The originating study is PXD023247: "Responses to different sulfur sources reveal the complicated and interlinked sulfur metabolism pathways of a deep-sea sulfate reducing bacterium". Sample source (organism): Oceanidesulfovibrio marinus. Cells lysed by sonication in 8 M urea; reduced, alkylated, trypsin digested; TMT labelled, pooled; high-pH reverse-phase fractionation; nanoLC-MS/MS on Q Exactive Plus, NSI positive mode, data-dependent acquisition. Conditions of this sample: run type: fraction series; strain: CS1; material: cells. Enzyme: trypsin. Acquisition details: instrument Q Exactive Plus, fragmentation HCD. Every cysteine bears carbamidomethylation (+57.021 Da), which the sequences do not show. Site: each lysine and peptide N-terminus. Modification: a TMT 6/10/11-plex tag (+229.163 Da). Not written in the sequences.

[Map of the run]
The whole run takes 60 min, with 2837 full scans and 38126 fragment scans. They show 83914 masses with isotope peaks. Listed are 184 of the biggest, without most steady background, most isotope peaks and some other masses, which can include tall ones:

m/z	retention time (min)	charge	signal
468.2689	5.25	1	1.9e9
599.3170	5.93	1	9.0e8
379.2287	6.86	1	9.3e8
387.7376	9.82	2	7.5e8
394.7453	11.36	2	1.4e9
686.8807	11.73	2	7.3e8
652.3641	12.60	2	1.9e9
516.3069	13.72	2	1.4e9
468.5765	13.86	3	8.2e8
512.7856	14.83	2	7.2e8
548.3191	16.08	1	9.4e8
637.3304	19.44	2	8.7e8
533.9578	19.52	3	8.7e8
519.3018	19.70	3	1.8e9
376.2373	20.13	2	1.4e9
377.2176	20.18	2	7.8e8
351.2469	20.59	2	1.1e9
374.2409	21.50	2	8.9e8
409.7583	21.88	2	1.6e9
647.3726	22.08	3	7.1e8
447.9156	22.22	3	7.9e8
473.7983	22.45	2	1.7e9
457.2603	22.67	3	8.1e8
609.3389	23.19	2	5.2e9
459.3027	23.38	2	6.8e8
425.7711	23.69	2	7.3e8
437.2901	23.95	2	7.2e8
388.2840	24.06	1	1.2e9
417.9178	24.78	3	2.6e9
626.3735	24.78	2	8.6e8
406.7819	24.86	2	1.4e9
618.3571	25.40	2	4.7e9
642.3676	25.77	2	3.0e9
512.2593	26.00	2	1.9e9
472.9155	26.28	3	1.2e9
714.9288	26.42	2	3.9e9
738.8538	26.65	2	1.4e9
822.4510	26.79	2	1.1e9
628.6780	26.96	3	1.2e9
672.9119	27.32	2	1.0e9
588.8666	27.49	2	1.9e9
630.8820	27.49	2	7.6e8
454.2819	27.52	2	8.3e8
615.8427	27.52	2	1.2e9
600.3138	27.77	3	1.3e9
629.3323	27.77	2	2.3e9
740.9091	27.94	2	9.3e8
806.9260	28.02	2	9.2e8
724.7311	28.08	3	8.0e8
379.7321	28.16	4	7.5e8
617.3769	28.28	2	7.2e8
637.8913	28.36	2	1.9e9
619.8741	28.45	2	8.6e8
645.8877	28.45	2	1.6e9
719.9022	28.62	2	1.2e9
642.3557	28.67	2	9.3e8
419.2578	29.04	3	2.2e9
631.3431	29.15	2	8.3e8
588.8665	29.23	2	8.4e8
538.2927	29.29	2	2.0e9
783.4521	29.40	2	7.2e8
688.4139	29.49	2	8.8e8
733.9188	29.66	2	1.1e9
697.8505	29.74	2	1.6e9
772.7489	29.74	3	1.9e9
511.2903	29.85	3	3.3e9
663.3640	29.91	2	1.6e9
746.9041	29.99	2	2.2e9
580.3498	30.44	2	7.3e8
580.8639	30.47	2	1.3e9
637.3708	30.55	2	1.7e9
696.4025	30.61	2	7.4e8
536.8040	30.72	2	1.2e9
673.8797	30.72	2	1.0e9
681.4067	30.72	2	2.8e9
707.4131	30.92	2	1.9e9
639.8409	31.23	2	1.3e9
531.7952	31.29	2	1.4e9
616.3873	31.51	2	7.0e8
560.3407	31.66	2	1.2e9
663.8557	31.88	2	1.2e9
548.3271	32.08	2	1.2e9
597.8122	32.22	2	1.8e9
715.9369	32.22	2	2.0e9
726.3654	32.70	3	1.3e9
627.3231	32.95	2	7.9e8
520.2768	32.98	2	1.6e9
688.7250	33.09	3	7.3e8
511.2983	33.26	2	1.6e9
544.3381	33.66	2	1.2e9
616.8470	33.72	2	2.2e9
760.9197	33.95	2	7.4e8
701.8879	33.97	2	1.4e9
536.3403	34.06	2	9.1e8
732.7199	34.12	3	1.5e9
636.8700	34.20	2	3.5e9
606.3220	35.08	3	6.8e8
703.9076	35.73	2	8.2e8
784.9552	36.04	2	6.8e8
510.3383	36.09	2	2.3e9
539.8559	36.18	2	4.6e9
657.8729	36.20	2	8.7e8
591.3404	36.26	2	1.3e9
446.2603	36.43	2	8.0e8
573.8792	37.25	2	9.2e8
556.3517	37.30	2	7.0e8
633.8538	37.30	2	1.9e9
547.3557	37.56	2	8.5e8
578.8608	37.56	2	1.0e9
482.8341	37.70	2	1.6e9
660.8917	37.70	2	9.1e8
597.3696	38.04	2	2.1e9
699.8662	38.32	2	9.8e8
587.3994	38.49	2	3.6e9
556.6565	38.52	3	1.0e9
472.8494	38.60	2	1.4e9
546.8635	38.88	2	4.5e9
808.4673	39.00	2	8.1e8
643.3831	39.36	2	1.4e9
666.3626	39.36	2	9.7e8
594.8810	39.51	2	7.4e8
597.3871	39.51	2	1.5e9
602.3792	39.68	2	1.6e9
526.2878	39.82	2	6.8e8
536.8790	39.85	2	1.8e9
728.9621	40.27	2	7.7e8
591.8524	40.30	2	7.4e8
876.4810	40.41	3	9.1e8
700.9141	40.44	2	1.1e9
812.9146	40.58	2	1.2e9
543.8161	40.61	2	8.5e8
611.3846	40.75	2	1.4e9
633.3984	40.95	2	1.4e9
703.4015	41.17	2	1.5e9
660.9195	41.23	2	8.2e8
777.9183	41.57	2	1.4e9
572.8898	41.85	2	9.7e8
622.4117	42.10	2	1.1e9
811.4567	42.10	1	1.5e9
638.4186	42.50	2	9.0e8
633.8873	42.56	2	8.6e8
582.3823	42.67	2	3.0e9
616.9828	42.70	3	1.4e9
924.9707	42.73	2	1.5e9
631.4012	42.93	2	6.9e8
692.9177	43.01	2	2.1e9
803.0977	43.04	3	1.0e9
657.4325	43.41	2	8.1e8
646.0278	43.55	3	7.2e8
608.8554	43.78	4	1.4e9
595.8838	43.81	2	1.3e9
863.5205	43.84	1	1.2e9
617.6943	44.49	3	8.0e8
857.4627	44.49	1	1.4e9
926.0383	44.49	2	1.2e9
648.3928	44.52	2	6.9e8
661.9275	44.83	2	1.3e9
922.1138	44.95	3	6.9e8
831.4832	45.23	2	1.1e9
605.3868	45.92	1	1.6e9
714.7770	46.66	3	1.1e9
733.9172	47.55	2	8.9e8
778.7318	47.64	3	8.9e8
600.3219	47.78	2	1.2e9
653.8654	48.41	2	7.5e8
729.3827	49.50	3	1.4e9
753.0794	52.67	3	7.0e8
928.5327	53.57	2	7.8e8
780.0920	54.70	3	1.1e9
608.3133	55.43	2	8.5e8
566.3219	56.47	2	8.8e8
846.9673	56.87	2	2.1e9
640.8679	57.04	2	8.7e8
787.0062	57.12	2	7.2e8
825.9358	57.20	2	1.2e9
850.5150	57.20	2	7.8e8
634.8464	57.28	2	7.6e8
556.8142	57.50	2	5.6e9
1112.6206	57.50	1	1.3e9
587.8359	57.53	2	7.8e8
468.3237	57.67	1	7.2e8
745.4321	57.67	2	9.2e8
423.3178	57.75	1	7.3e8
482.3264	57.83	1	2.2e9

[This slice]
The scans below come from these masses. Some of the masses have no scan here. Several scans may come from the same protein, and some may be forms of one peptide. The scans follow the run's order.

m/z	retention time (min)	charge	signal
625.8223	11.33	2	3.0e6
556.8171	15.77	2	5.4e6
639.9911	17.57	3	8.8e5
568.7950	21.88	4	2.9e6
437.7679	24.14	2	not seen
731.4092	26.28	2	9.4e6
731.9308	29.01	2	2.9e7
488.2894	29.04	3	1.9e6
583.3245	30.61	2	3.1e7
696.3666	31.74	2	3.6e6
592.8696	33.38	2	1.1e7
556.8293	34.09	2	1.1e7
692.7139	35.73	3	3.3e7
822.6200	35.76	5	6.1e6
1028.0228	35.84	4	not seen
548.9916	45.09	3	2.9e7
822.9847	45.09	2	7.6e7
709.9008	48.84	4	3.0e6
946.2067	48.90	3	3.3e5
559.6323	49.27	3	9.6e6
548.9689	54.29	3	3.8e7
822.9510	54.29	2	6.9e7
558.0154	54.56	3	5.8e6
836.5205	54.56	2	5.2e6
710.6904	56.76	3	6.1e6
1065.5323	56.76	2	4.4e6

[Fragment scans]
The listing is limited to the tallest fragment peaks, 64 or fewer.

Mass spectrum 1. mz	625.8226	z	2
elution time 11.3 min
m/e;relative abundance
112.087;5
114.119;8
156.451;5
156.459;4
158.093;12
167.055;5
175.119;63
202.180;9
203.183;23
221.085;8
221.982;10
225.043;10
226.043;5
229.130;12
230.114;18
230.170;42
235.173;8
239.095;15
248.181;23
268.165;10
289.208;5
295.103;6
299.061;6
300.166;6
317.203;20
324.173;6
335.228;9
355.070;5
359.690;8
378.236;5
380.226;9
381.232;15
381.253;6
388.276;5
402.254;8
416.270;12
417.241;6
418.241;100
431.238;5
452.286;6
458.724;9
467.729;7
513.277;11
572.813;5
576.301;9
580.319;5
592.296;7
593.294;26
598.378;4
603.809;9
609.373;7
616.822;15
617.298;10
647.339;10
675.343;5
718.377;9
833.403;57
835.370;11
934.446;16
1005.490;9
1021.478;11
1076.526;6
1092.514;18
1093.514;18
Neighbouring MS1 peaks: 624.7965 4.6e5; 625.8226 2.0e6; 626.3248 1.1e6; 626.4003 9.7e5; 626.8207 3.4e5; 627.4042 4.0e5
Peptide call: SVCAADTAAR
Conf.: confident
Source protein: Altronate dehydratase (E8L03_20630, A0ABX6NMA0)
Marked peaks:
- y1, 175.119
- y4, 418.241
- y7, 675.343
- y8, 835.370
- y9++, 467.729
- b1, 317.203
- b2, 416.270
- b3, 576.301
- b4, 647.339
- b5, 718.377
- b6, 833.403
- b7, 934.446
- b8, 1005.490
- b9, 1076.526
- y1-NH3, 158.093
- y2-NH3, 229.130
- y3-NH3, 300.166
- y9-H2O++, 458.724
- a1, 289.208
- a2, 388.276
- prec-H2O++, 616.822
- R-NH3 immonium, 112.087
- cleaved tag, 230.170

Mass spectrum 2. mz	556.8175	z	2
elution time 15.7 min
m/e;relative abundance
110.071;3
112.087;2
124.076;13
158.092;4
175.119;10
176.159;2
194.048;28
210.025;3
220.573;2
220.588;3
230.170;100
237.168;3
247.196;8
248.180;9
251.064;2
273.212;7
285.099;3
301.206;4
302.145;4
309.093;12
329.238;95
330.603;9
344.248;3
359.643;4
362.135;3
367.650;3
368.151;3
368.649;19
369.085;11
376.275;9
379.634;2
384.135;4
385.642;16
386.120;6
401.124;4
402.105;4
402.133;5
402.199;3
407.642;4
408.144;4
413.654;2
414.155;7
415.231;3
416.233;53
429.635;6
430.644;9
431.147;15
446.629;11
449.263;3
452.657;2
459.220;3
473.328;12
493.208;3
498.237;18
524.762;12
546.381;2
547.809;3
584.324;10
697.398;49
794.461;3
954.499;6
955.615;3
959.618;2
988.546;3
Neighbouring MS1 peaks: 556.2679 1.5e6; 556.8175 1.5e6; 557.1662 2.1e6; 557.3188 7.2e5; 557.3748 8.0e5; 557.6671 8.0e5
Peptide call: ADPAPISGR
Conf.: confident
Source protein: 2-hydroxyacyl-CoA dehydratase (E8L03_12075, A0ABX6NHC8)
Marked peaks:
- y1, 175.119
- y7, 697.398
- b1, 301.206
- b2, 416.233
- b4, 584.324
- b6, 794.461
- y1-NH3, 158.092
- y3-NH3, 302.145
- y4-NH3, 415.231
- a1, 273.212
- prec-H2O++, 547.809
- R-NH3 immonium, 112.087
- cleaved tag, 230.170

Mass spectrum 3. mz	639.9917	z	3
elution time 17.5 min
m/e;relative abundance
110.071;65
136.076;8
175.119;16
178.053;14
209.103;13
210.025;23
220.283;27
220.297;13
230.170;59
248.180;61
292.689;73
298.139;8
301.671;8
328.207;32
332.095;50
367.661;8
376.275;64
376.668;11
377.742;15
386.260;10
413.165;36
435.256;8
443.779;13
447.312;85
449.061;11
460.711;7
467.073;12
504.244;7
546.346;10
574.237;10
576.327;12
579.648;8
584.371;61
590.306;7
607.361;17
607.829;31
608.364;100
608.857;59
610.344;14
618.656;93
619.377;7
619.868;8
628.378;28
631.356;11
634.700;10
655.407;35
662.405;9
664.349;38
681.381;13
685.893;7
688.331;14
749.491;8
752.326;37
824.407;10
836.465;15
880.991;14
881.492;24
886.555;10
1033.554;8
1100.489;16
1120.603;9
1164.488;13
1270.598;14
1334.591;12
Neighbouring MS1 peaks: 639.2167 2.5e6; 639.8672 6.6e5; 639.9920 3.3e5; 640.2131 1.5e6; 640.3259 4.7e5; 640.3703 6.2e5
Peptide call: M(ox)CNTPAEDVAHAK
Conf.: confident
Source protein: D-alanyl-D-alanine carboxypeptidase/D-alanyl-D-alanine-endopeptidase (dacB, A0ABX6NGR9)
Marked peaks:
- y1, 376.275
- y2, 447.312
- y3, 584.371
- y3++, 292.689
- y4, 655.407
- y4++, 328.207
- y5++, 377.742
- y6++, 435.256
- b4, 752.326
- b8, 1164.488
- b10, 1334.591
- b4-CH4SO, 688.331
- b8-CH4SO, 1100.489
- b10-CH4SO, 1270.598
- prec-CH4SO+++, 618.656
- int PAE, 298.139
- int PAED, 413.165
- H immonium, 110.071
- cleaved tag, 230.170

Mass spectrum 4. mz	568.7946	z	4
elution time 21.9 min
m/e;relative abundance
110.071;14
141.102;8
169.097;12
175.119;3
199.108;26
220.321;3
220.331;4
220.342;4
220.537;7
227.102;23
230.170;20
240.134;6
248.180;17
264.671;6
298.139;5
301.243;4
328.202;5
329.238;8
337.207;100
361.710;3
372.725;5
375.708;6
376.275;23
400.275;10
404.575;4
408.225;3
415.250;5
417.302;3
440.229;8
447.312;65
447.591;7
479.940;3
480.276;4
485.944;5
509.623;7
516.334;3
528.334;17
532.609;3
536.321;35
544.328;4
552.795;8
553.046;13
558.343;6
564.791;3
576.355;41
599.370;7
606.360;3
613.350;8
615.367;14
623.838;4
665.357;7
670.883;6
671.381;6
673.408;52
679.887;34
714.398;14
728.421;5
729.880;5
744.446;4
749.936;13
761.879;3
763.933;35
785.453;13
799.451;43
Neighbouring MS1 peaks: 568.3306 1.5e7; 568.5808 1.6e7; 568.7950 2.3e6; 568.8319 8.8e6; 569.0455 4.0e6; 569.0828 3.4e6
Peptide call: unidentified

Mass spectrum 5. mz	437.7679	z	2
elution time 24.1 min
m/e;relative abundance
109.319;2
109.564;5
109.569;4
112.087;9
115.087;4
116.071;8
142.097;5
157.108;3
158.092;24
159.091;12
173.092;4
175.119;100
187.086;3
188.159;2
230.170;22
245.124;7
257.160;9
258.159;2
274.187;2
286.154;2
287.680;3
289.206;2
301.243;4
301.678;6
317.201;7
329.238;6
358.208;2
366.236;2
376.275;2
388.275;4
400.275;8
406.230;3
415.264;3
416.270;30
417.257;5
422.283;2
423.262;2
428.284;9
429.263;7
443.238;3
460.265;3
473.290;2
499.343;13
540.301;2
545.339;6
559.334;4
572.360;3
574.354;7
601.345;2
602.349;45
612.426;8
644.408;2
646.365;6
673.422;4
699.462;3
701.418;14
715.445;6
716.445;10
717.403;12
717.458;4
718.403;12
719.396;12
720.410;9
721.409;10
Peptide call: no reliable match

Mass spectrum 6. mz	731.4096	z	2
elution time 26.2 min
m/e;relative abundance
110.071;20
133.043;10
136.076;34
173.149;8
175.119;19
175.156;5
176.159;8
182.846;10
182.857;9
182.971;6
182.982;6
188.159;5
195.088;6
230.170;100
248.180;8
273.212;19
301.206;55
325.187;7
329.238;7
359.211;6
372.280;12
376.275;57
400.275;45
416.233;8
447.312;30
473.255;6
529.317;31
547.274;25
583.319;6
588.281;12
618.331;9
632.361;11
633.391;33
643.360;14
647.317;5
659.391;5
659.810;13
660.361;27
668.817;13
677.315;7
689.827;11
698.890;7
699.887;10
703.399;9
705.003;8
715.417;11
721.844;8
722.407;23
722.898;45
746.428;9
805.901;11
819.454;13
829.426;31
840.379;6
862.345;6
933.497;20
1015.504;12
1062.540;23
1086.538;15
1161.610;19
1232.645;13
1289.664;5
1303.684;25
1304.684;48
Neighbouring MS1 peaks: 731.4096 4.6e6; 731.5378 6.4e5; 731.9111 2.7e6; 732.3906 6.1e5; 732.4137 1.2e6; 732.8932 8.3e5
Peptide call: AVENGEWAK
Conf.: confident
Source protein: Diguanylate phosphodiesterase (DQK91_12630, A0A6P1ZHB6)
Marked peaks:
- y1, 376.275
- y2, 447.312
- y3, 633.391
- y5, 819.454
- y6, 933.497
- y7, 1062.540
- y8, 1161.610
- b1, 301.206
- b2, 400.275
- b3, 529.317
- b4, 643.360
- b6, 829.426
- b7, 1015.504
- b8, 1086.538
- a1, 273.212
- a2, 372.280
- prec-H2O++, 722.407
- prec-NH3++, 722.898
- cleaved tag, 230.170

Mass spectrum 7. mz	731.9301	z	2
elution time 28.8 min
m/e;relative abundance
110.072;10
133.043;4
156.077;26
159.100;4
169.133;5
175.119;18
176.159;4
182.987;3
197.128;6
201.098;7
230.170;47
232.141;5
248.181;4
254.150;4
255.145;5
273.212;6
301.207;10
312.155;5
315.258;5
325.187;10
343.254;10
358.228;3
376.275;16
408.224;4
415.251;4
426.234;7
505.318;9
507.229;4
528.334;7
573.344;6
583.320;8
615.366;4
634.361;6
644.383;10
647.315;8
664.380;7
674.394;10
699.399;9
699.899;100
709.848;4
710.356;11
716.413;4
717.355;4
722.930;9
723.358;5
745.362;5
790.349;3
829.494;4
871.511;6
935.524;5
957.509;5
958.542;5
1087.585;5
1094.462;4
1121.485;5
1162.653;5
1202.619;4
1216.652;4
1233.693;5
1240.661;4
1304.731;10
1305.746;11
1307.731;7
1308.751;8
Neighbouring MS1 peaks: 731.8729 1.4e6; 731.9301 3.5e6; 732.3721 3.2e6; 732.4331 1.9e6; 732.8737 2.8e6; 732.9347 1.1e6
Peptide call: AGGLSTIEEK
Conf.: confident
Source protein: Altronate dehydratase (E8L03_20630, A0ABX6NMA0)
Marked peaks:
- y1, 376.275
- y2, 505.318
- y3, 634.361
- y6, 935.524
- y9, 1162.653
- b1, 301.207
- b2, 358.228
- b3, 415.251
- b4, 528.334
- b5, 615.366
- b6, 716.413
- b7, 829.494
- b8, 958.542
- b9, 1087.585
- a1, 273.212
- prec-H2O++, 722.930
- cleaved tag, 230.170

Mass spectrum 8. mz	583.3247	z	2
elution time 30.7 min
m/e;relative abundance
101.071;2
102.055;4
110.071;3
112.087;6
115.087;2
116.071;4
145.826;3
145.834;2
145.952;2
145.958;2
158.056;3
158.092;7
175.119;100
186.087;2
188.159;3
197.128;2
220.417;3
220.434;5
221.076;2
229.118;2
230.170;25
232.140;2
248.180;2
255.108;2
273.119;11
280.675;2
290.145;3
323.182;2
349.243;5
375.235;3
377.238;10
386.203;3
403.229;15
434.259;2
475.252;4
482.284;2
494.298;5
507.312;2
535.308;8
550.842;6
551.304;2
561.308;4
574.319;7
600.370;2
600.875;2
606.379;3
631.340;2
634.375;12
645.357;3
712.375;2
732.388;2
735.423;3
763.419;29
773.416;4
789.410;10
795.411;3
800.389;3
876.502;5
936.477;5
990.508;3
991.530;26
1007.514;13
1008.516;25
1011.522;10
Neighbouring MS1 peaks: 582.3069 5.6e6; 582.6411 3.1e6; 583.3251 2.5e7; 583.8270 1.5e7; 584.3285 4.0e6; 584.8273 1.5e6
Peptide call: FGTVEIDR
Conf.: confident
Source protein: NADH-quinone oxidoreductase subunit K (nuoK, A0A6P1ZJG2)
Marked peaks:
- y1, 175.119
- y2, 290.145
- y3, 403.229
- y5, 631.340
- y6, 732.388
- y7, 789.410
- b1, 377.238
- b2, 434.259
- b3, 535.308
- b4, 634.375
- b5, 763.419
- b6, 876.502
- b7, 991.530
- y1-NH3, 158.092
- y2-NH3, 273.119
- y3-NH3, 386.203
- a1, 349.243
- a3, 507.312
- a4, 606.379
- a5, 735.423
- prec-H2O++, 574.319
- int VE, 229.118
- E immonium, 102.055
- R-NH3 immonium, 112.087
- cleaved tag, 230.170
Likely interfering peptide: MNIGQIM(ox)ETHLGR (3+), giving y2 232.140, b2 475.252, y4 482.284, b4 645.357, y6 712.375, b5 773.416

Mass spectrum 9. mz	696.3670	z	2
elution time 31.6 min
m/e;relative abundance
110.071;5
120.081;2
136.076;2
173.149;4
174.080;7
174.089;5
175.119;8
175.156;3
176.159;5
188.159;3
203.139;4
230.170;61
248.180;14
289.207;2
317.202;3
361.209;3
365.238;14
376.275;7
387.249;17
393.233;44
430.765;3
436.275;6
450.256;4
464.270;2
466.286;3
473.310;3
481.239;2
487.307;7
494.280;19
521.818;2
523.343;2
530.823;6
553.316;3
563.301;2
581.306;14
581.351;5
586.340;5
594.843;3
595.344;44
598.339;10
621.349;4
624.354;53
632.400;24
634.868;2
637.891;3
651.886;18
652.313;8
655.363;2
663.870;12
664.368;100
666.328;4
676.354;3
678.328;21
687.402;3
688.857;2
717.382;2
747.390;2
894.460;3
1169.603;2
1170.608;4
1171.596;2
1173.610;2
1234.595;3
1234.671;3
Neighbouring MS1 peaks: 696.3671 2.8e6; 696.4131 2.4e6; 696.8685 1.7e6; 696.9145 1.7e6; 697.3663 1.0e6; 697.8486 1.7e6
Peptide call: SMVEAFPPER
Conf.: tentative
Source protein: Diguanylate phosphodiesterase (DQK91_12630, A0A6P1ZHB6), if the peptide is right
Marked peaks:
- y1, 175.119
- b1, 317.202
- b4, 676.354
- b5, 747.390
- b6, 894.460
- y4-NH3, 481.239
- a1, 289.207
- F immonium, 120.081
- cleaved tag, 230.170

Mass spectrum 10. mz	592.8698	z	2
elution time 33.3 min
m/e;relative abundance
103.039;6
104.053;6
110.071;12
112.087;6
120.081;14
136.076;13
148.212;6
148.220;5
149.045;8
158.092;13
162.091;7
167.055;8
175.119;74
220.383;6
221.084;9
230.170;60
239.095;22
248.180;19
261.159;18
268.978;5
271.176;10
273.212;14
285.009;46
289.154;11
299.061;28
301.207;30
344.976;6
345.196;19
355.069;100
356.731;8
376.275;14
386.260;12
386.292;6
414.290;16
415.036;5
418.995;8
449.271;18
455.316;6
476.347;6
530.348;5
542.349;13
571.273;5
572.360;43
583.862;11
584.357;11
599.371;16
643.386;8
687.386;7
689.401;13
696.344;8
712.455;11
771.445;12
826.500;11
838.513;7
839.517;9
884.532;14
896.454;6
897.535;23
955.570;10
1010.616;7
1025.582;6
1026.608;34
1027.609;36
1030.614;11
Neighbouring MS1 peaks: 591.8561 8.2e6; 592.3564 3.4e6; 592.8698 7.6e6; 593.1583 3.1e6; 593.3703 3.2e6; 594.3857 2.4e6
Peptide call: AIQGLNALR
Conf.: confident
Source protein: 2-hydroxyacyl-CoA dehydratase (E8L03_12075, A0ABX6NHC8)
Marked peaks:
- y1, 175.119
- y6, 643.386
- y7, 771.445
- y8, 884.532
- b1, 301.207
- b2, 414.290
- b3, 542.349
- b4, 599.371
- b5, 712.455
- b6, 826.500
- b7, 897.535
- b8, 1010.616
- y1-NH3, 158.092
- y2-NH3, 271.176
- a1, 273.212
- a2, 386.292
- prec-H2O++, 583.862
- prec-NH3++, 584.357
- R-NH3 immonium, 112.087
- cleaved tag, 230.170

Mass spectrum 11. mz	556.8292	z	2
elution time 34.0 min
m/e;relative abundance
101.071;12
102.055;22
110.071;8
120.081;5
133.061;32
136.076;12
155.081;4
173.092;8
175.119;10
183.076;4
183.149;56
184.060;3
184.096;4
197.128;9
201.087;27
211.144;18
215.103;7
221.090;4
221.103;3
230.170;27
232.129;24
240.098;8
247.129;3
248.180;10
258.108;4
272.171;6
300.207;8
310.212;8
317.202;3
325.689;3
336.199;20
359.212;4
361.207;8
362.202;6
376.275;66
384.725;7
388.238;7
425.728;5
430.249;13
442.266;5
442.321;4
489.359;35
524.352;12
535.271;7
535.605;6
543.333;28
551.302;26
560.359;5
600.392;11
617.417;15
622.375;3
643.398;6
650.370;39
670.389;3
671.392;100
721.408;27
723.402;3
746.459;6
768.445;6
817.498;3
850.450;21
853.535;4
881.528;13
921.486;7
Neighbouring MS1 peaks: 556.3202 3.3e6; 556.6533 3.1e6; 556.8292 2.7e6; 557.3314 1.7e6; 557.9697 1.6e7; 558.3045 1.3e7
Peptide call: EALQPIVN
Conf.: confident
Source protein: Hemerythrin (DQK91_08710, A0A6P1ZJ82)
Marked peaks:
- y1, 133.061
- y2, 232.129
- y4, 442.266
- b1, 359.212
- b2, 430.249
- b3, 543.333
- b4, 671.392
- b5, 768.445
- b6, 881.528
- y2-NH3, 215.103
- a4, 643.398
- a6, 853.535
- int PIV, 310.212
- Q immonium, 101.071
- E immonium, 102.055
- cleaved tag, 230.170

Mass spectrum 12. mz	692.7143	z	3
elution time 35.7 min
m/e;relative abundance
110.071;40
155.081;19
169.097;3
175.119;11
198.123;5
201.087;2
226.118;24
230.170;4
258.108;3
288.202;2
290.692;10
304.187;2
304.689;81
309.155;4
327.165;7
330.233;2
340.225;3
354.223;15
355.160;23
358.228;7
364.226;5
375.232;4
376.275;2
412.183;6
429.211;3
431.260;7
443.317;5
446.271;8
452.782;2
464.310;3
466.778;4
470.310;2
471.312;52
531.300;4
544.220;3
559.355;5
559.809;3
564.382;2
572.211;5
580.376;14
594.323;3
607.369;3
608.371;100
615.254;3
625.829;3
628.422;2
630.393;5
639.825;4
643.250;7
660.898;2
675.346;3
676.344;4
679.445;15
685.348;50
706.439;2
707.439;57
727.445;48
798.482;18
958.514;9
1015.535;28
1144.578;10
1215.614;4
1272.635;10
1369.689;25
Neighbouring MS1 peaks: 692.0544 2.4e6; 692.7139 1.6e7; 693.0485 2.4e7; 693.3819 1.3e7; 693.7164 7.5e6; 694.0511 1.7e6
Peptide call: GALHVPGAEGCAPAIASLR
Conf.: confident
Source protein: Cysteine hydrolase (E8L03_18385, A0ABX6NL61)
Marked peaks:
- y1, 175.119
- y2, 288.202
- y3, 375.232
- y4, 446.271
- y5, 559.355
- y6, 630.393
- y7, 727.445
- y7++, 364.226
- y8, 798.482
- y9, 958.514
- y10, 1015.535
- y11, 1144.578
- y12, 1215.614
- y13, 1272.635
- y14, 1369.689
- y14++, 685.348
- b2, 358.228
- b3, 471.312
- b4, 608.371
- b4++, 304.689
- b5, 707.439
- b5++, 354.223
- b7++, 431.260
- b8++, 466.778
- b9++, 531.300
- b10++, 559.809
- b11++, 639.825
- b12++, 675.346
- y14-H2O++, 676.344
- a2, 330.233
- a3, 443.317
- a4, 580.376
- a5, 679.445
- int PG, 155.081
- int AP, 169.097
- int AE, 201.087
- int PGA, 226.118
- int GAE, 258.108
- int PGAE, 355.160
- int PGAEG, 412.183
- int PGAEGC, 572.211
- H immonium, 110.071
- cleaved tag, 230.170

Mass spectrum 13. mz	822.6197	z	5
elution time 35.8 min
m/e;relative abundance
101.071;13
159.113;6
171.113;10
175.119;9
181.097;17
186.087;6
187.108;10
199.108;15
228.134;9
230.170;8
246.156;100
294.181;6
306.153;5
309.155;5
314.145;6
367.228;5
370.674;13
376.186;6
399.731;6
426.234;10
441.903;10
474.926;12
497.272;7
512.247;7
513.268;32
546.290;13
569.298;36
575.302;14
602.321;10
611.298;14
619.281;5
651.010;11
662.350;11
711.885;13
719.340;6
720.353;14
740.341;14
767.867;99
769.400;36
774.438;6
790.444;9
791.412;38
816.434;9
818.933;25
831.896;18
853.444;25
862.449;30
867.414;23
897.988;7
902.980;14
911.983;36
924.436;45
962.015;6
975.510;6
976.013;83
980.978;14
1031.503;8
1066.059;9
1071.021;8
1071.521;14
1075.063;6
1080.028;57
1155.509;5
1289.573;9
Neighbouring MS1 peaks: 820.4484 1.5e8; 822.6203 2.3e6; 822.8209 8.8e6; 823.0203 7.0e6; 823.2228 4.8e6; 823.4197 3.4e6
Peptide call: HEDEPEKVDVSVQPTINAQPTVVFGCRPCDAR
Conf.: confident
Source protein: Hydrogenase (E8L03_07150, A0ABX6NDP6)
Marked peaks:
- y1, 175.119
- y2, 246.156
- y3++, 181.097
- y10++, 619.281
- y12++, 719.340
- y13++, 767.867
- y13+++, 512.247
- y14++, 831.896
- y15++, 867.414
- y16++, 924.436
- y17++, 980.978
- y18++, 1031.503
- y19++, 1080.028
- y19+++, 720.353
- b1, 367.228
- b3, 611.298
- b3++, 306.153
- b4, 740.341
- b4++, 370.674
- b7++, 662.350
- b7+++, 441.903
- b8++, 711.885
- b8+++, 474.926
- b9++, 769.400
- b9+++, 513.268
- b10++, 818.933
- b10+++, 546.290
- b11++, 862.449
- b11+++, 575.302
- b12++, 911.983
- b13++, 976.013
- b13+++, 651.010
- b15++, 1075.063
- b18+++, 816.434
- y19-H2O++, 1071.021
- y19-NH3++, 1071.521
- b11-H2O++, 853.444
- b12-H2O++, 902.980
- b15-H2O++, 1066.059
- int VS-CO, 159.113
- int PT-CO, 171.113
- int NA, 186.087
- int VS, 187.108
- int PT, 199.108
- int VQ, 228.134
- int NAQ, 314.145
- int VQPT, 426.234
- int PTINA, 497.272
- Q immonium, 101.071
- cleaved tag, 230.170

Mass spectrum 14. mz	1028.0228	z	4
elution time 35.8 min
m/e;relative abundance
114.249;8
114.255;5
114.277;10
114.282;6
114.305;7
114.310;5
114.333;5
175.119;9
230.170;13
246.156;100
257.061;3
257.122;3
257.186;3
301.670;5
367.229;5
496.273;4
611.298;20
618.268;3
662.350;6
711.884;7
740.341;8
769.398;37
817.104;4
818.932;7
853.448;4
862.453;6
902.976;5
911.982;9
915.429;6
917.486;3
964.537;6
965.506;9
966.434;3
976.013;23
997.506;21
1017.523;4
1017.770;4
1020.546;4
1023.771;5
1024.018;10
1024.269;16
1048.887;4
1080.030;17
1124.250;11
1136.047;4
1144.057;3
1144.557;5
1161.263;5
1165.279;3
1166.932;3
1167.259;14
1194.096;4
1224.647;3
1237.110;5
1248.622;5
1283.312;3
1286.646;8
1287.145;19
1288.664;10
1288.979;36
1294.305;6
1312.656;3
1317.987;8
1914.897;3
Same neutral mass as scan 13, at another charge and at about the same time. The peaks in common include scan 13's b9++, b10++, b11++, b12++, b13++, y1, y2 and y19++.
Peptide call: HEDEPEKVDVSVQPTINAQPTVVFGCRPCDAR
Conf.: fairly confident
Source protein: Hydrogenase (E8L03_07150, A0ABX6NDP6)
Marked peaks:
- y1, 175.119
- y2, 246.156
- y5, 618.268
- y19++, 1080.030
- y20++, 1144.057
- y22++, 1237.110
- y23++, 1286.646
- y29+++, 1166.932
- b1, 367.229
- b2, 496.273
- b3, 611.298
- b4, 740.341
- b6, 966.434
- b7++, 662.350
- b8++, 711.884
- b9++, 769.398
- b10++, 818.932
- b11++, 862.453
- b12++, 911.982
- b13++, 976.013
- y16-H2O++, 915.429
- b11-H2O++, 853.448
- b12-H2O++, 902.976
- prec-NH3++++, 1023.771
- cleaved tag, 230.170
- prec-NH3++++ iso1, 1024.018
- prec-NH3++++ iso2, 1024.269
- y20++ iso1, 1144.557
- y23++ iso1, 1287.145

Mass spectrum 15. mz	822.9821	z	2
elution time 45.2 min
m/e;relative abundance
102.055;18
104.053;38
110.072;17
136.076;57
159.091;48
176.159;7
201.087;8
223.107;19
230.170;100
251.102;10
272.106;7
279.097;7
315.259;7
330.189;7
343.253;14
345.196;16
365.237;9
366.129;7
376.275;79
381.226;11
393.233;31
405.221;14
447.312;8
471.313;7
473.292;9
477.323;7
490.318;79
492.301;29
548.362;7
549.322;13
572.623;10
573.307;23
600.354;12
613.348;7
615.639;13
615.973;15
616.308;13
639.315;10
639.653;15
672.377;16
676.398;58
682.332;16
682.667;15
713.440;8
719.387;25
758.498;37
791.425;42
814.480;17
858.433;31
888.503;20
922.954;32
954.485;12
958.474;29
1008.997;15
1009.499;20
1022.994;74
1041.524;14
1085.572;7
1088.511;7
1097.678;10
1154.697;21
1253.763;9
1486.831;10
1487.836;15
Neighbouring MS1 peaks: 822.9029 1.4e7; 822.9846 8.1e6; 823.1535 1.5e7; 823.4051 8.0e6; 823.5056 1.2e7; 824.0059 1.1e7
Peptide call: LQEIENELAK
Conf.: fairly confident
Source protein: Peptide chain release factor 2 (prfB, A0A6P1ZCF1)
Marked peaks:
- y1, 376.275
- y2, 447.312
- b1, 343.253
- b2, 471.313
- b3, 600.354
- b4, 713.440
- b7, 1085.572
- y5-H2O++, 393.233
- a1, 315.259
- E immonium, 102.055
- cleaved tag, 230.170

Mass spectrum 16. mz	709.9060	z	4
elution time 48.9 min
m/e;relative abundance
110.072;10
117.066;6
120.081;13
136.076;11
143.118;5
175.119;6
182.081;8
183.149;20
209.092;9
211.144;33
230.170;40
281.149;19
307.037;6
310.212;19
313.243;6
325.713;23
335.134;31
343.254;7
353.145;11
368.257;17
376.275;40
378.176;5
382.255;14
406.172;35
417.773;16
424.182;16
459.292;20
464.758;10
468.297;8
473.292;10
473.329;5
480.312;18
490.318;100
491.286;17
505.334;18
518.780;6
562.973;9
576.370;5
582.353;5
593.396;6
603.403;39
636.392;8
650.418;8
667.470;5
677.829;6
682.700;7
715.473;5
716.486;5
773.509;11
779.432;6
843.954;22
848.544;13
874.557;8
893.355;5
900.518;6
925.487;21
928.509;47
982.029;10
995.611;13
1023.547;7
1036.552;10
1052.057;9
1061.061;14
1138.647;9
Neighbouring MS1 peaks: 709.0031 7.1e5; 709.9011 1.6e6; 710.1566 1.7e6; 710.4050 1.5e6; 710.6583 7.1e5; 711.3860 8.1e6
Peptide call: LHIGIATIDEQHEYLTGLINK
Conf.: confident
Source protein: Hemerythrin (DQK91_08710, A0A6P1ZJ82)
Marked peaks:
- y1, 376.275
- y2, 490.318
- y3, 603.403
- y4, 716.486
- y5, 773.509
- y6, 874.557
- b1, 343.254
- b2, 480.312
- b3, 593.396
- b4, 650.418
- b4++, 325.713
- b5++, 382.255
- b6++, 417.773
- b7++, 468.297
- b9++, 582.353
- b12++, 779.432
- b13++, 843.954
- b13+++, 562.973
- b14++, 925.487
- b15++, 982.029
- b17++, 1061.061
- y2-NH3, 473.292
- b7-H2O++, 459.292
- b16-H2O++, 1023.547
- b17-H2O++, 1052.057
- H immonium, 110.072
- Y immonium, 136.076
- cleaved tag, 230.170

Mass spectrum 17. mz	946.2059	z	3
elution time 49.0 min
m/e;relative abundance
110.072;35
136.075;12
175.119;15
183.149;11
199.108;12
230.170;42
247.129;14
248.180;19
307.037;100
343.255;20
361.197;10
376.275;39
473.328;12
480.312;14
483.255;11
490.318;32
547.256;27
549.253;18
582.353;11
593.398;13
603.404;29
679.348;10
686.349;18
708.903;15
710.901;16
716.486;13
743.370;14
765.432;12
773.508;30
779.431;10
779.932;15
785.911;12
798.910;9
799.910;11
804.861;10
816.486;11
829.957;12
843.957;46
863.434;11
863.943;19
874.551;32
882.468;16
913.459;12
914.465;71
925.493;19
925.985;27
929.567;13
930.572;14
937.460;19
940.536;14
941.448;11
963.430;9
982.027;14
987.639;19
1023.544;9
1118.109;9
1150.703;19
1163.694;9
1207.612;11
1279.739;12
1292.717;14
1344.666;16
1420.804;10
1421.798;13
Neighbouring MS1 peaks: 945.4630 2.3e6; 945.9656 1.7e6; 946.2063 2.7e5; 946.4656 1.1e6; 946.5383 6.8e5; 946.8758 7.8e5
The same neutral mass as scan 16, at another charge and at about the same time. Shared peaks include that scan's b14++, b15++, y1, y2, y3, y4, y5 and y6.
Peptide call: LHIGIATIDEQHEYLTGLINK
Conf.: confident
Source protein: Hemerythrin (DQK91_08710, A0A6P1ZJ82)
Marked peaks:
- y1, 376.275
- y2, 490.318
- y3, 603.404
- y4, 716.486
- y5, 773.508
- y6, 874.551
- y7, 987.639
- y8, 1150.703
- y9, 1279.739
- y10++, 708.903
- b1, 343.255
- b2, 480.312
- b3, 593.398
- b9, 1163.694
- b9++, 582.353
- b11, 1420.804
- b11++, 710.901
- b12++, 779.431
- b13++, 843.957
- b14++, 925.493
- b15++, 982.027
- b16-H2O++, 1023.544
- prec-NH3+++, 940.536
- H immonium, 110.072
- Y immonium, 136.075
- cleaved tag, 230.170
- b12++ iso1, 779.932
- b11 iso1, 1421.798

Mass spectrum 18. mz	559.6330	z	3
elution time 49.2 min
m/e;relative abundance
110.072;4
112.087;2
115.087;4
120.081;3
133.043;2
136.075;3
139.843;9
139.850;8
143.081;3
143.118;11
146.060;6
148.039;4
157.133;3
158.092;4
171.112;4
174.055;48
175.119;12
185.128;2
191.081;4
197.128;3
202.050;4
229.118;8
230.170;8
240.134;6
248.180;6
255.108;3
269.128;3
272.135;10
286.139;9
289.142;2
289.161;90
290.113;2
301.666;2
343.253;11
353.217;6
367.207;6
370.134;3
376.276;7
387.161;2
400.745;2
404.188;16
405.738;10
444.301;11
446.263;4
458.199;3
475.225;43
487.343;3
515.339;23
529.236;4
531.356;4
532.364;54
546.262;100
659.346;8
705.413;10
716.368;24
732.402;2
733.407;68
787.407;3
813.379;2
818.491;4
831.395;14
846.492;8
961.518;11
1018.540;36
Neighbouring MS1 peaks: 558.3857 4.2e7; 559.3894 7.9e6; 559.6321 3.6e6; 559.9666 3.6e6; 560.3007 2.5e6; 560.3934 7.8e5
Peptide call: LTAW(diox)LDGLAADNR
Conf.: fairly confident
Source protein: Hydrogenase (E8L03_07150, A0ABX6NDP6)
Marked peaks:
- y1, 175.119
- y2, 289.161
- y3, 404.188
- y4, 475.225
- y5, 546.262
- y6, 659.346
- y7, 716.368
- y8, 831.395
- b1, 343.253
- b2, 444.301
- b3, 515.339
- b4, 733.407
- b5, 846.492
- b6, 961.518
- b7, 1018.540
- y1-NH3, 158.092
- y2-NH3, 272.135
- y3-NH3, 387.161
- y4-NH3, 458.199
- y5-NH3, 529.236
- y8-H2O, 813.379
- a3, 487.343
- a4, 705.413
- a5, 818.491
- int AA-CO, 115.087
- int AA, 143.081
- int GL-CO, 143.118
- int LA-CO, 157.133
- int GL, 171.112
- int LA, 185.128
- int LD, 229.118
- int LDG, 286.139
- int AW(diox), 290.113
- R-NH3 immonium, 112.087
- cleaved tag, 230.170

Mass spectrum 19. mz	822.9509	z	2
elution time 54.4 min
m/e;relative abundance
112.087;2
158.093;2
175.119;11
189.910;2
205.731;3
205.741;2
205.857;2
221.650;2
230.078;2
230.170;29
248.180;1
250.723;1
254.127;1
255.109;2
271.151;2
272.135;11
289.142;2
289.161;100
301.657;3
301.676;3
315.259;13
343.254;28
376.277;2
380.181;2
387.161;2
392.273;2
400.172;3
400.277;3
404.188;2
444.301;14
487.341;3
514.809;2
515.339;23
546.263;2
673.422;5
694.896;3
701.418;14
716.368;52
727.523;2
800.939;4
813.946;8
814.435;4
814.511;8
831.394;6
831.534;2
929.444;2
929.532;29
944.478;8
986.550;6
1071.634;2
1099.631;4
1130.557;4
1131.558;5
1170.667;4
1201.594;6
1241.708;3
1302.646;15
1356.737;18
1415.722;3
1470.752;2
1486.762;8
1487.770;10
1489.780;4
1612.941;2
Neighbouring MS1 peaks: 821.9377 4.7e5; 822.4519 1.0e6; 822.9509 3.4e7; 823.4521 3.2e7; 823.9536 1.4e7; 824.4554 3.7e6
Against scan 18, the neutral mass is about 31.99 Da lighter. The peaks in common include that scan's b2, b3, y1, y2, y3, y5, y7 and y8. Shifted by that mass: that scan's b4 to 701.418, b6 to 929.532, b7 to 986.550.
Peptide call: LTAWLDGLAADNR
Conf.: confident
Source protein: Hydrogenase (E8L03_07150, A0ABX6NDP6)
Marked peaks:
- y1, 175.119
- y2, 289.161
- y3, 404.188
- y5, 546.263
- y7, 716.368
- y8, 831.394
- y9, 944.478
- y10, 1130.557
- y11, 1201.594
- y12, 1302.646
- b1, 343.254
- b2, 444.301
- b3, 515.339
- b4, 701.418
- b6, 929.532
- b7, 986.550
- b8, 1099.631
- b9, 1170.667
- b10, 1241.708
- b11, 1356.737
- y1-NH3, 158.093
- y2-H2O, 271.151
- y2-NH3, 272.135
- y3-NH3, 387.161
- a1, 315.259
- a3, 487.341
- a4, 673.422
- a8, 1071.634
- prec-H2O++, 813.946
- prec-NH3++, 814.435
- int DN, 230.078
- R-NH3 immonium, 112.087
- cleaved tag, 230.170
- y10 iso1, 1131.558

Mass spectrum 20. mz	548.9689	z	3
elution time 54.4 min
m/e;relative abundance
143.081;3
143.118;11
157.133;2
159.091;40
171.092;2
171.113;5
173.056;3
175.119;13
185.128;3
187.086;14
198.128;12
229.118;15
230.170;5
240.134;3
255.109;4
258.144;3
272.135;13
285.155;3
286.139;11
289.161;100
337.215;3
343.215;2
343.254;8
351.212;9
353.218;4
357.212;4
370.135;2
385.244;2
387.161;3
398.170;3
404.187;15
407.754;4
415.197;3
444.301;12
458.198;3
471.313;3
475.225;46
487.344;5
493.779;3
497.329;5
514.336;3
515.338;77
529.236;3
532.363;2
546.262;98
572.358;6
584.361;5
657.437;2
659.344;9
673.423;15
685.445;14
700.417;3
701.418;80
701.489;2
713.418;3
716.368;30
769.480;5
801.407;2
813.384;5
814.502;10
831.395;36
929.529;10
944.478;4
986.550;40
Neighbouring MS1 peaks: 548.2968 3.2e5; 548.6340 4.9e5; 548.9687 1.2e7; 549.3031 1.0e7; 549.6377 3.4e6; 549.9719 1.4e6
The same neutral mass as scan 19, at another charge and at about the same time. Recurring here: scan 19's b7, y1, y2, y3, y5, y7, y8 and y9.
Peptide call: LTAWLDGLAADNR
Conf.: confident
Source protein: Hydrogenase (E8L03_07150, A0ABX6NDP6)
Marked peaks:
- y1, 175.119
- y2, 289.161
- y3, 404.187
- y4, 475.225
- y5, 546.262
- y6, 659.344
- y7, 716.368
- y8, 831.395
- y9, 944.478
- b1, 343.254
- b2, 444.301
- b3, 515.338
- b4, 701.418
- b5, 814.502
- b6, 929.529
- b7, 986.550
- y2-NH3, 272.135
- y3-NH3, 387.161
- y4-NH3, 458.198
- y5-NH3, 529.236
- y8-H2O, 813.384
- b3-H2O, 497.329
- a3, 487.344
- a4, 673.423
- int AA, 143.081
- int GL-CO, 143.118
- int LA-CO, 157.133
- int GL, 171.113
- int DG, 173.056
- int LA, 185.128
- int LD, 229.118
- int LDG, 286.139
- int WLD, 415.197
- W immonium, 159.091
- cleaved tag, 230.170

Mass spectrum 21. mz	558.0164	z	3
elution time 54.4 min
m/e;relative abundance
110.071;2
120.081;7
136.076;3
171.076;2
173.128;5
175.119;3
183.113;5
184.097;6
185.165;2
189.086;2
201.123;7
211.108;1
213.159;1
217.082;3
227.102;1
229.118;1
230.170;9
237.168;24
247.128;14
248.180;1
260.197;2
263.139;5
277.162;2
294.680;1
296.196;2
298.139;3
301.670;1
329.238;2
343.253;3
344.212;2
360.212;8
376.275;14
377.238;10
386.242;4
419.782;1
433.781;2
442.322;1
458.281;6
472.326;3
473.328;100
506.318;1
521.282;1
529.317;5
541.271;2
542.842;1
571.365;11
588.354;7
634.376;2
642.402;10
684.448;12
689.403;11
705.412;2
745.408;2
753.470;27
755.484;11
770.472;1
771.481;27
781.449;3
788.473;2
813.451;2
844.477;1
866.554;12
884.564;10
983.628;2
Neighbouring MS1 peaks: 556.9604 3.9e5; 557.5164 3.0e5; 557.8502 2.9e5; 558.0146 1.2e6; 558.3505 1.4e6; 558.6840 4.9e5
Peptide call: VELLSIVTDPK
Conf.: confident
Source protein: D-alanyl-D-alanine carboxypeptidase/D-alanyl-D-alanine-endopeptidase (dacB, A0ABX6NGR9)
Marked peaks:
- y1, 376.275
- y2, 473.328
- y2++, 237.168
- y3, 588.354
- y3++, 294.680
- y4, 689.403
- y5, 788.473
- b1, 329.238
- b2, 458.281
- b3, 571.365
- b4, 684.448
- b5, 771.481
- b6, 884.564
- b7, 983.628
- b5-H2O, 753.470
- b6-H2O, 866.554
- int LS-CO, 173.128
- int LS-H2O, 183.113
- int IV-CO, 185.165
- int TD-CO, 189.086
- int LS, 201.123
- int IV, 213.159
- int TD, 217.082
- cleaved tag, 230.170

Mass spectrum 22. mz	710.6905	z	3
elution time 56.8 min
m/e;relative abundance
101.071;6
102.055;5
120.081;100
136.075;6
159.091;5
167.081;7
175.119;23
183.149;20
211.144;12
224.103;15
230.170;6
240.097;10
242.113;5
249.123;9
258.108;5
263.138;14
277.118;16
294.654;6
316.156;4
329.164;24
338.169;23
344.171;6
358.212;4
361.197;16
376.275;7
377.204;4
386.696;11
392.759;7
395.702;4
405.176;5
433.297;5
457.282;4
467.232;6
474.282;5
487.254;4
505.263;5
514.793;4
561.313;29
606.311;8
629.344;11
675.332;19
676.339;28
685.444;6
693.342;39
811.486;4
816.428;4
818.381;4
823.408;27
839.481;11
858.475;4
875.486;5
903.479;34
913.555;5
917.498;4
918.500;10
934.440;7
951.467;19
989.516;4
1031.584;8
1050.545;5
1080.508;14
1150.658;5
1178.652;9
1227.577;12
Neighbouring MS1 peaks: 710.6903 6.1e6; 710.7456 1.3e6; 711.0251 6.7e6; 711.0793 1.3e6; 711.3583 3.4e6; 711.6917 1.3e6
Peptide call: M(ox)QTSPLFEQFDSLWR
Conf.: confident
Source protein: Peptide chain release factor 2 (prfB, A0A6P1ZCF1)
Marked peaks:
- y1, 175.119
- y2, 361.197
- y3, 474.282
- y4, 561.313
- y5, 676.339
- y6, 823.408
- y7, 951.467
- y8, 1080.508
- y9, 1227.577
- b1, 377.204
- b2, 505.263
- b3, 606.311
- b4, 693.342
- b6, 903.479
- b7, 1050.545
- y2-NH3, 344.171
- y7-NH3, 934.440
- y7-H2O++, 467.232
- b2-H2O, 487.254
- b4-CH4SO, 629.344
- b4-H2O, 675.332
- b6-CH4SO, 839.481
- a6, 875.486
- int PL-CO, 183.149
- int PL, 211.144
- int EQ-H2O, 240.097
- int FE-CO, 249.123
- int EQ, 258.108
- int FE, 277.118
- int PLF, 358.212
- int FEQ, 405.176
- Q immonium, 101.071
- E immonium, 102.055
- F immonium, 120.081
- W immonium, 159.091
- cleaved tag, 230.170

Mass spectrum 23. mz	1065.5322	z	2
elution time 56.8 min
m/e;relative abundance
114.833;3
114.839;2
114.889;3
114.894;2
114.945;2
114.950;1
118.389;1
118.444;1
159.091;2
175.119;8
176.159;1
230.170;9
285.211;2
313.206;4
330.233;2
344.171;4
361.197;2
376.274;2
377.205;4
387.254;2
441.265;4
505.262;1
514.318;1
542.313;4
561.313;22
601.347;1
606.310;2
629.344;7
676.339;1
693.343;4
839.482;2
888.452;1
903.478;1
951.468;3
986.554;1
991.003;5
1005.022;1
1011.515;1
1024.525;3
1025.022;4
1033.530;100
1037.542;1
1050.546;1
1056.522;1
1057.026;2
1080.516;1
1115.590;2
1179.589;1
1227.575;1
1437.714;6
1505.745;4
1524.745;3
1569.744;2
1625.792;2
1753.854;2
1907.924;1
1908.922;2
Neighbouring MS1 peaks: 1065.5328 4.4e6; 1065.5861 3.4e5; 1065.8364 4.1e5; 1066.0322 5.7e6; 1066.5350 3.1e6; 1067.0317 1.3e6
Same neutral mass as scan 22, in a different charge state and at about the same time. The peaks in common include that scan's b7, y1, y2, y4, y5, y7, y8 and y9.
Peptide call: M(ox)QTSPLFEQFDSLWR
Conf.: confident
Source protein: Peptide chain release factor 2 (prfB, A0A6P1ZCF1)
Marked peaks:
- y1, 175.119
- y2, 361.197
- y4, 561.313
- y5, 676.339
- y7, 951.468
- y8, 1080.516
- y9, 1227.575
- y11, 1437.714
- y12, 1524.745
- y13, 1625.792
- y14, 1753.854
- b1, 377.205
- b2, 505.262
- b3, 606.310
- b4, 693.343
- b6, 903.478
- b7, 1050.546
- b8, 1179.589
- b11, 1569.744
- y2-NH3, 344.171
- b2-CH4SO, 441.265
- b3-CH4SO, 542.313
- b4-CH4SO, 629.344
- b6-CH4SO, 839.482
- b7-CH4SO, 986.554
- b8-CH4SO, 1115.590
- b11-CH4SO, 1505.745
- prec-CH4SO++, 1033.530
- prec-H2O++, 1056.522
- W immonium, 159.091
- cleaved tag, 230.170
- prec-H2O++ iso1, 1057.026

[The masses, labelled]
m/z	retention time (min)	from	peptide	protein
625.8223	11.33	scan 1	SVCAADTAAR	Altronate dehydratase (A0ABX6NMA0)
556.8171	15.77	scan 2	ADPAPISGR	2-hydroxyacyl-CoA dehydratase (A0ABX6NHC8)
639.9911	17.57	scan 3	M(ox)CNTPAEDVAHAK	dacB
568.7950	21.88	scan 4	no label	-
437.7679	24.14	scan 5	no label	-
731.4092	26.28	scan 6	AVENGEWAK	Diguanylate phosphodiesterase (A0A6P1ZHB6)
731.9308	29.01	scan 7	AGGLSTIEEK	Altronate dehydratase (A0ABX6NMA0)
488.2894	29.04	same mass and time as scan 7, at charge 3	AGGLSTIEEK	Altronate dehydratase (A0ABX6NMA0)
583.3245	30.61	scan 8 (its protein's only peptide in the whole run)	FGTVEIDR	nuoK (rests on one peptide)
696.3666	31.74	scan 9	SMVEAFPPER (only a guess)	Diguanylate phosphodiesterase (A0A6P1ZHB6), if the peptide is right
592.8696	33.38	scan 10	AIQGLNALR	2-hydroxyacyl-CoA dehydratase (A0ABX6NHC8)
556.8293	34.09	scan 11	EALQPIVN	Hemerythrin (A0A6P1ZJ82)
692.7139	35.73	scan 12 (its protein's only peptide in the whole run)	GALHVPGAEGCAPAIASLR	Cysteine hydrolase (A0ABX6NL61) (rests on one peptide)
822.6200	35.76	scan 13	HEDEPEKVDVSVQPTINAQPTVVFGCRPCDAR	Hydrogenase (A0ABX6NDP6)
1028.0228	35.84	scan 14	HEDEPEKVDVSVQPTINAQPTVVFGCRPCDAR	Hydrogenase (A0ABX6NDP6)
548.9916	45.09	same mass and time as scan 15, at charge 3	LQEIENELAK	prfB
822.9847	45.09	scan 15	LQEIENELAK	prfB
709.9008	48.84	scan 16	LHIGIATIDEQHEYLTGLINK	Hemerythrin (A0A6P1ZJ82)
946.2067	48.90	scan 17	LHIGIATIDEQHEYLTGLINK	Hemerythrin (A0A6P1ZJ82)
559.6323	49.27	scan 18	LTAW(diox)LDGLAADNR	Hydrogenase (A0ABX6NDP6)
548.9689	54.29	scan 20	LTAWLDGLAADNR	Hydrogenase (A0ABX6NDP6)
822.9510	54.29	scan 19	LTAWLDGLAADNR	Hydrogenase (A0ABX6NDP6)
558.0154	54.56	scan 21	VELLSIVTDPK	dacB
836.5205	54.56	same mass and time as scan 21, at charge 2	VELLSIVTDPK	dacB
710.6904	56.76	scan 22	M(ox)QTSPLFEQFDSLWR	prfB
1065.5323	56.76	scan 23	M(ox)QTSPLFEQFDSLWR	prfB

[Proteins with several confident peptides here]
- Scans 1 and 7: 2 peptides of Altronate dehydratase (E8L03_20630, A0ABX6NMA0). These scans cover residues 25-34 and 237-246 of its 386 residues.
- Scans 2 and 10: 2 peptides of 2-hydroxyacyl-CoA dehydratase (E8L03_12075, A0ABX6NHC8). These scans cover residues 216-224 and 226-234 of its 430 residues.
- Scans 3 and 21: 2 peptides of D-alanyl-D-alanine carboxypeptidase/D-alanyl-D-alanine-endopeptidase (dacB, A0ABX6NGR9). These scans cover residues 66-76 and 457-469 of its 522 residues.
- Scans 11, 16 and 17: 2 peptides of Hemerythrin (DQK91_08710, A0A6P1ZJ82). These scans cover residues 10-30 and 42-49 of its 136 residues.
- Scans 13, 14, 18, 19 and 20: 2 peptides of Hydrogenase (E8L03_07150, A0ABX6NDP6). These scans cover residues 11-23 and 76-107 of its 352 residues.
- Scans 15, 22 and 23: 2 peptides of Peptide chain release factor 2 (prfB, A0A6P1ZCF1). These scans cover residues 9-23 and 34-43 of its 371 residues.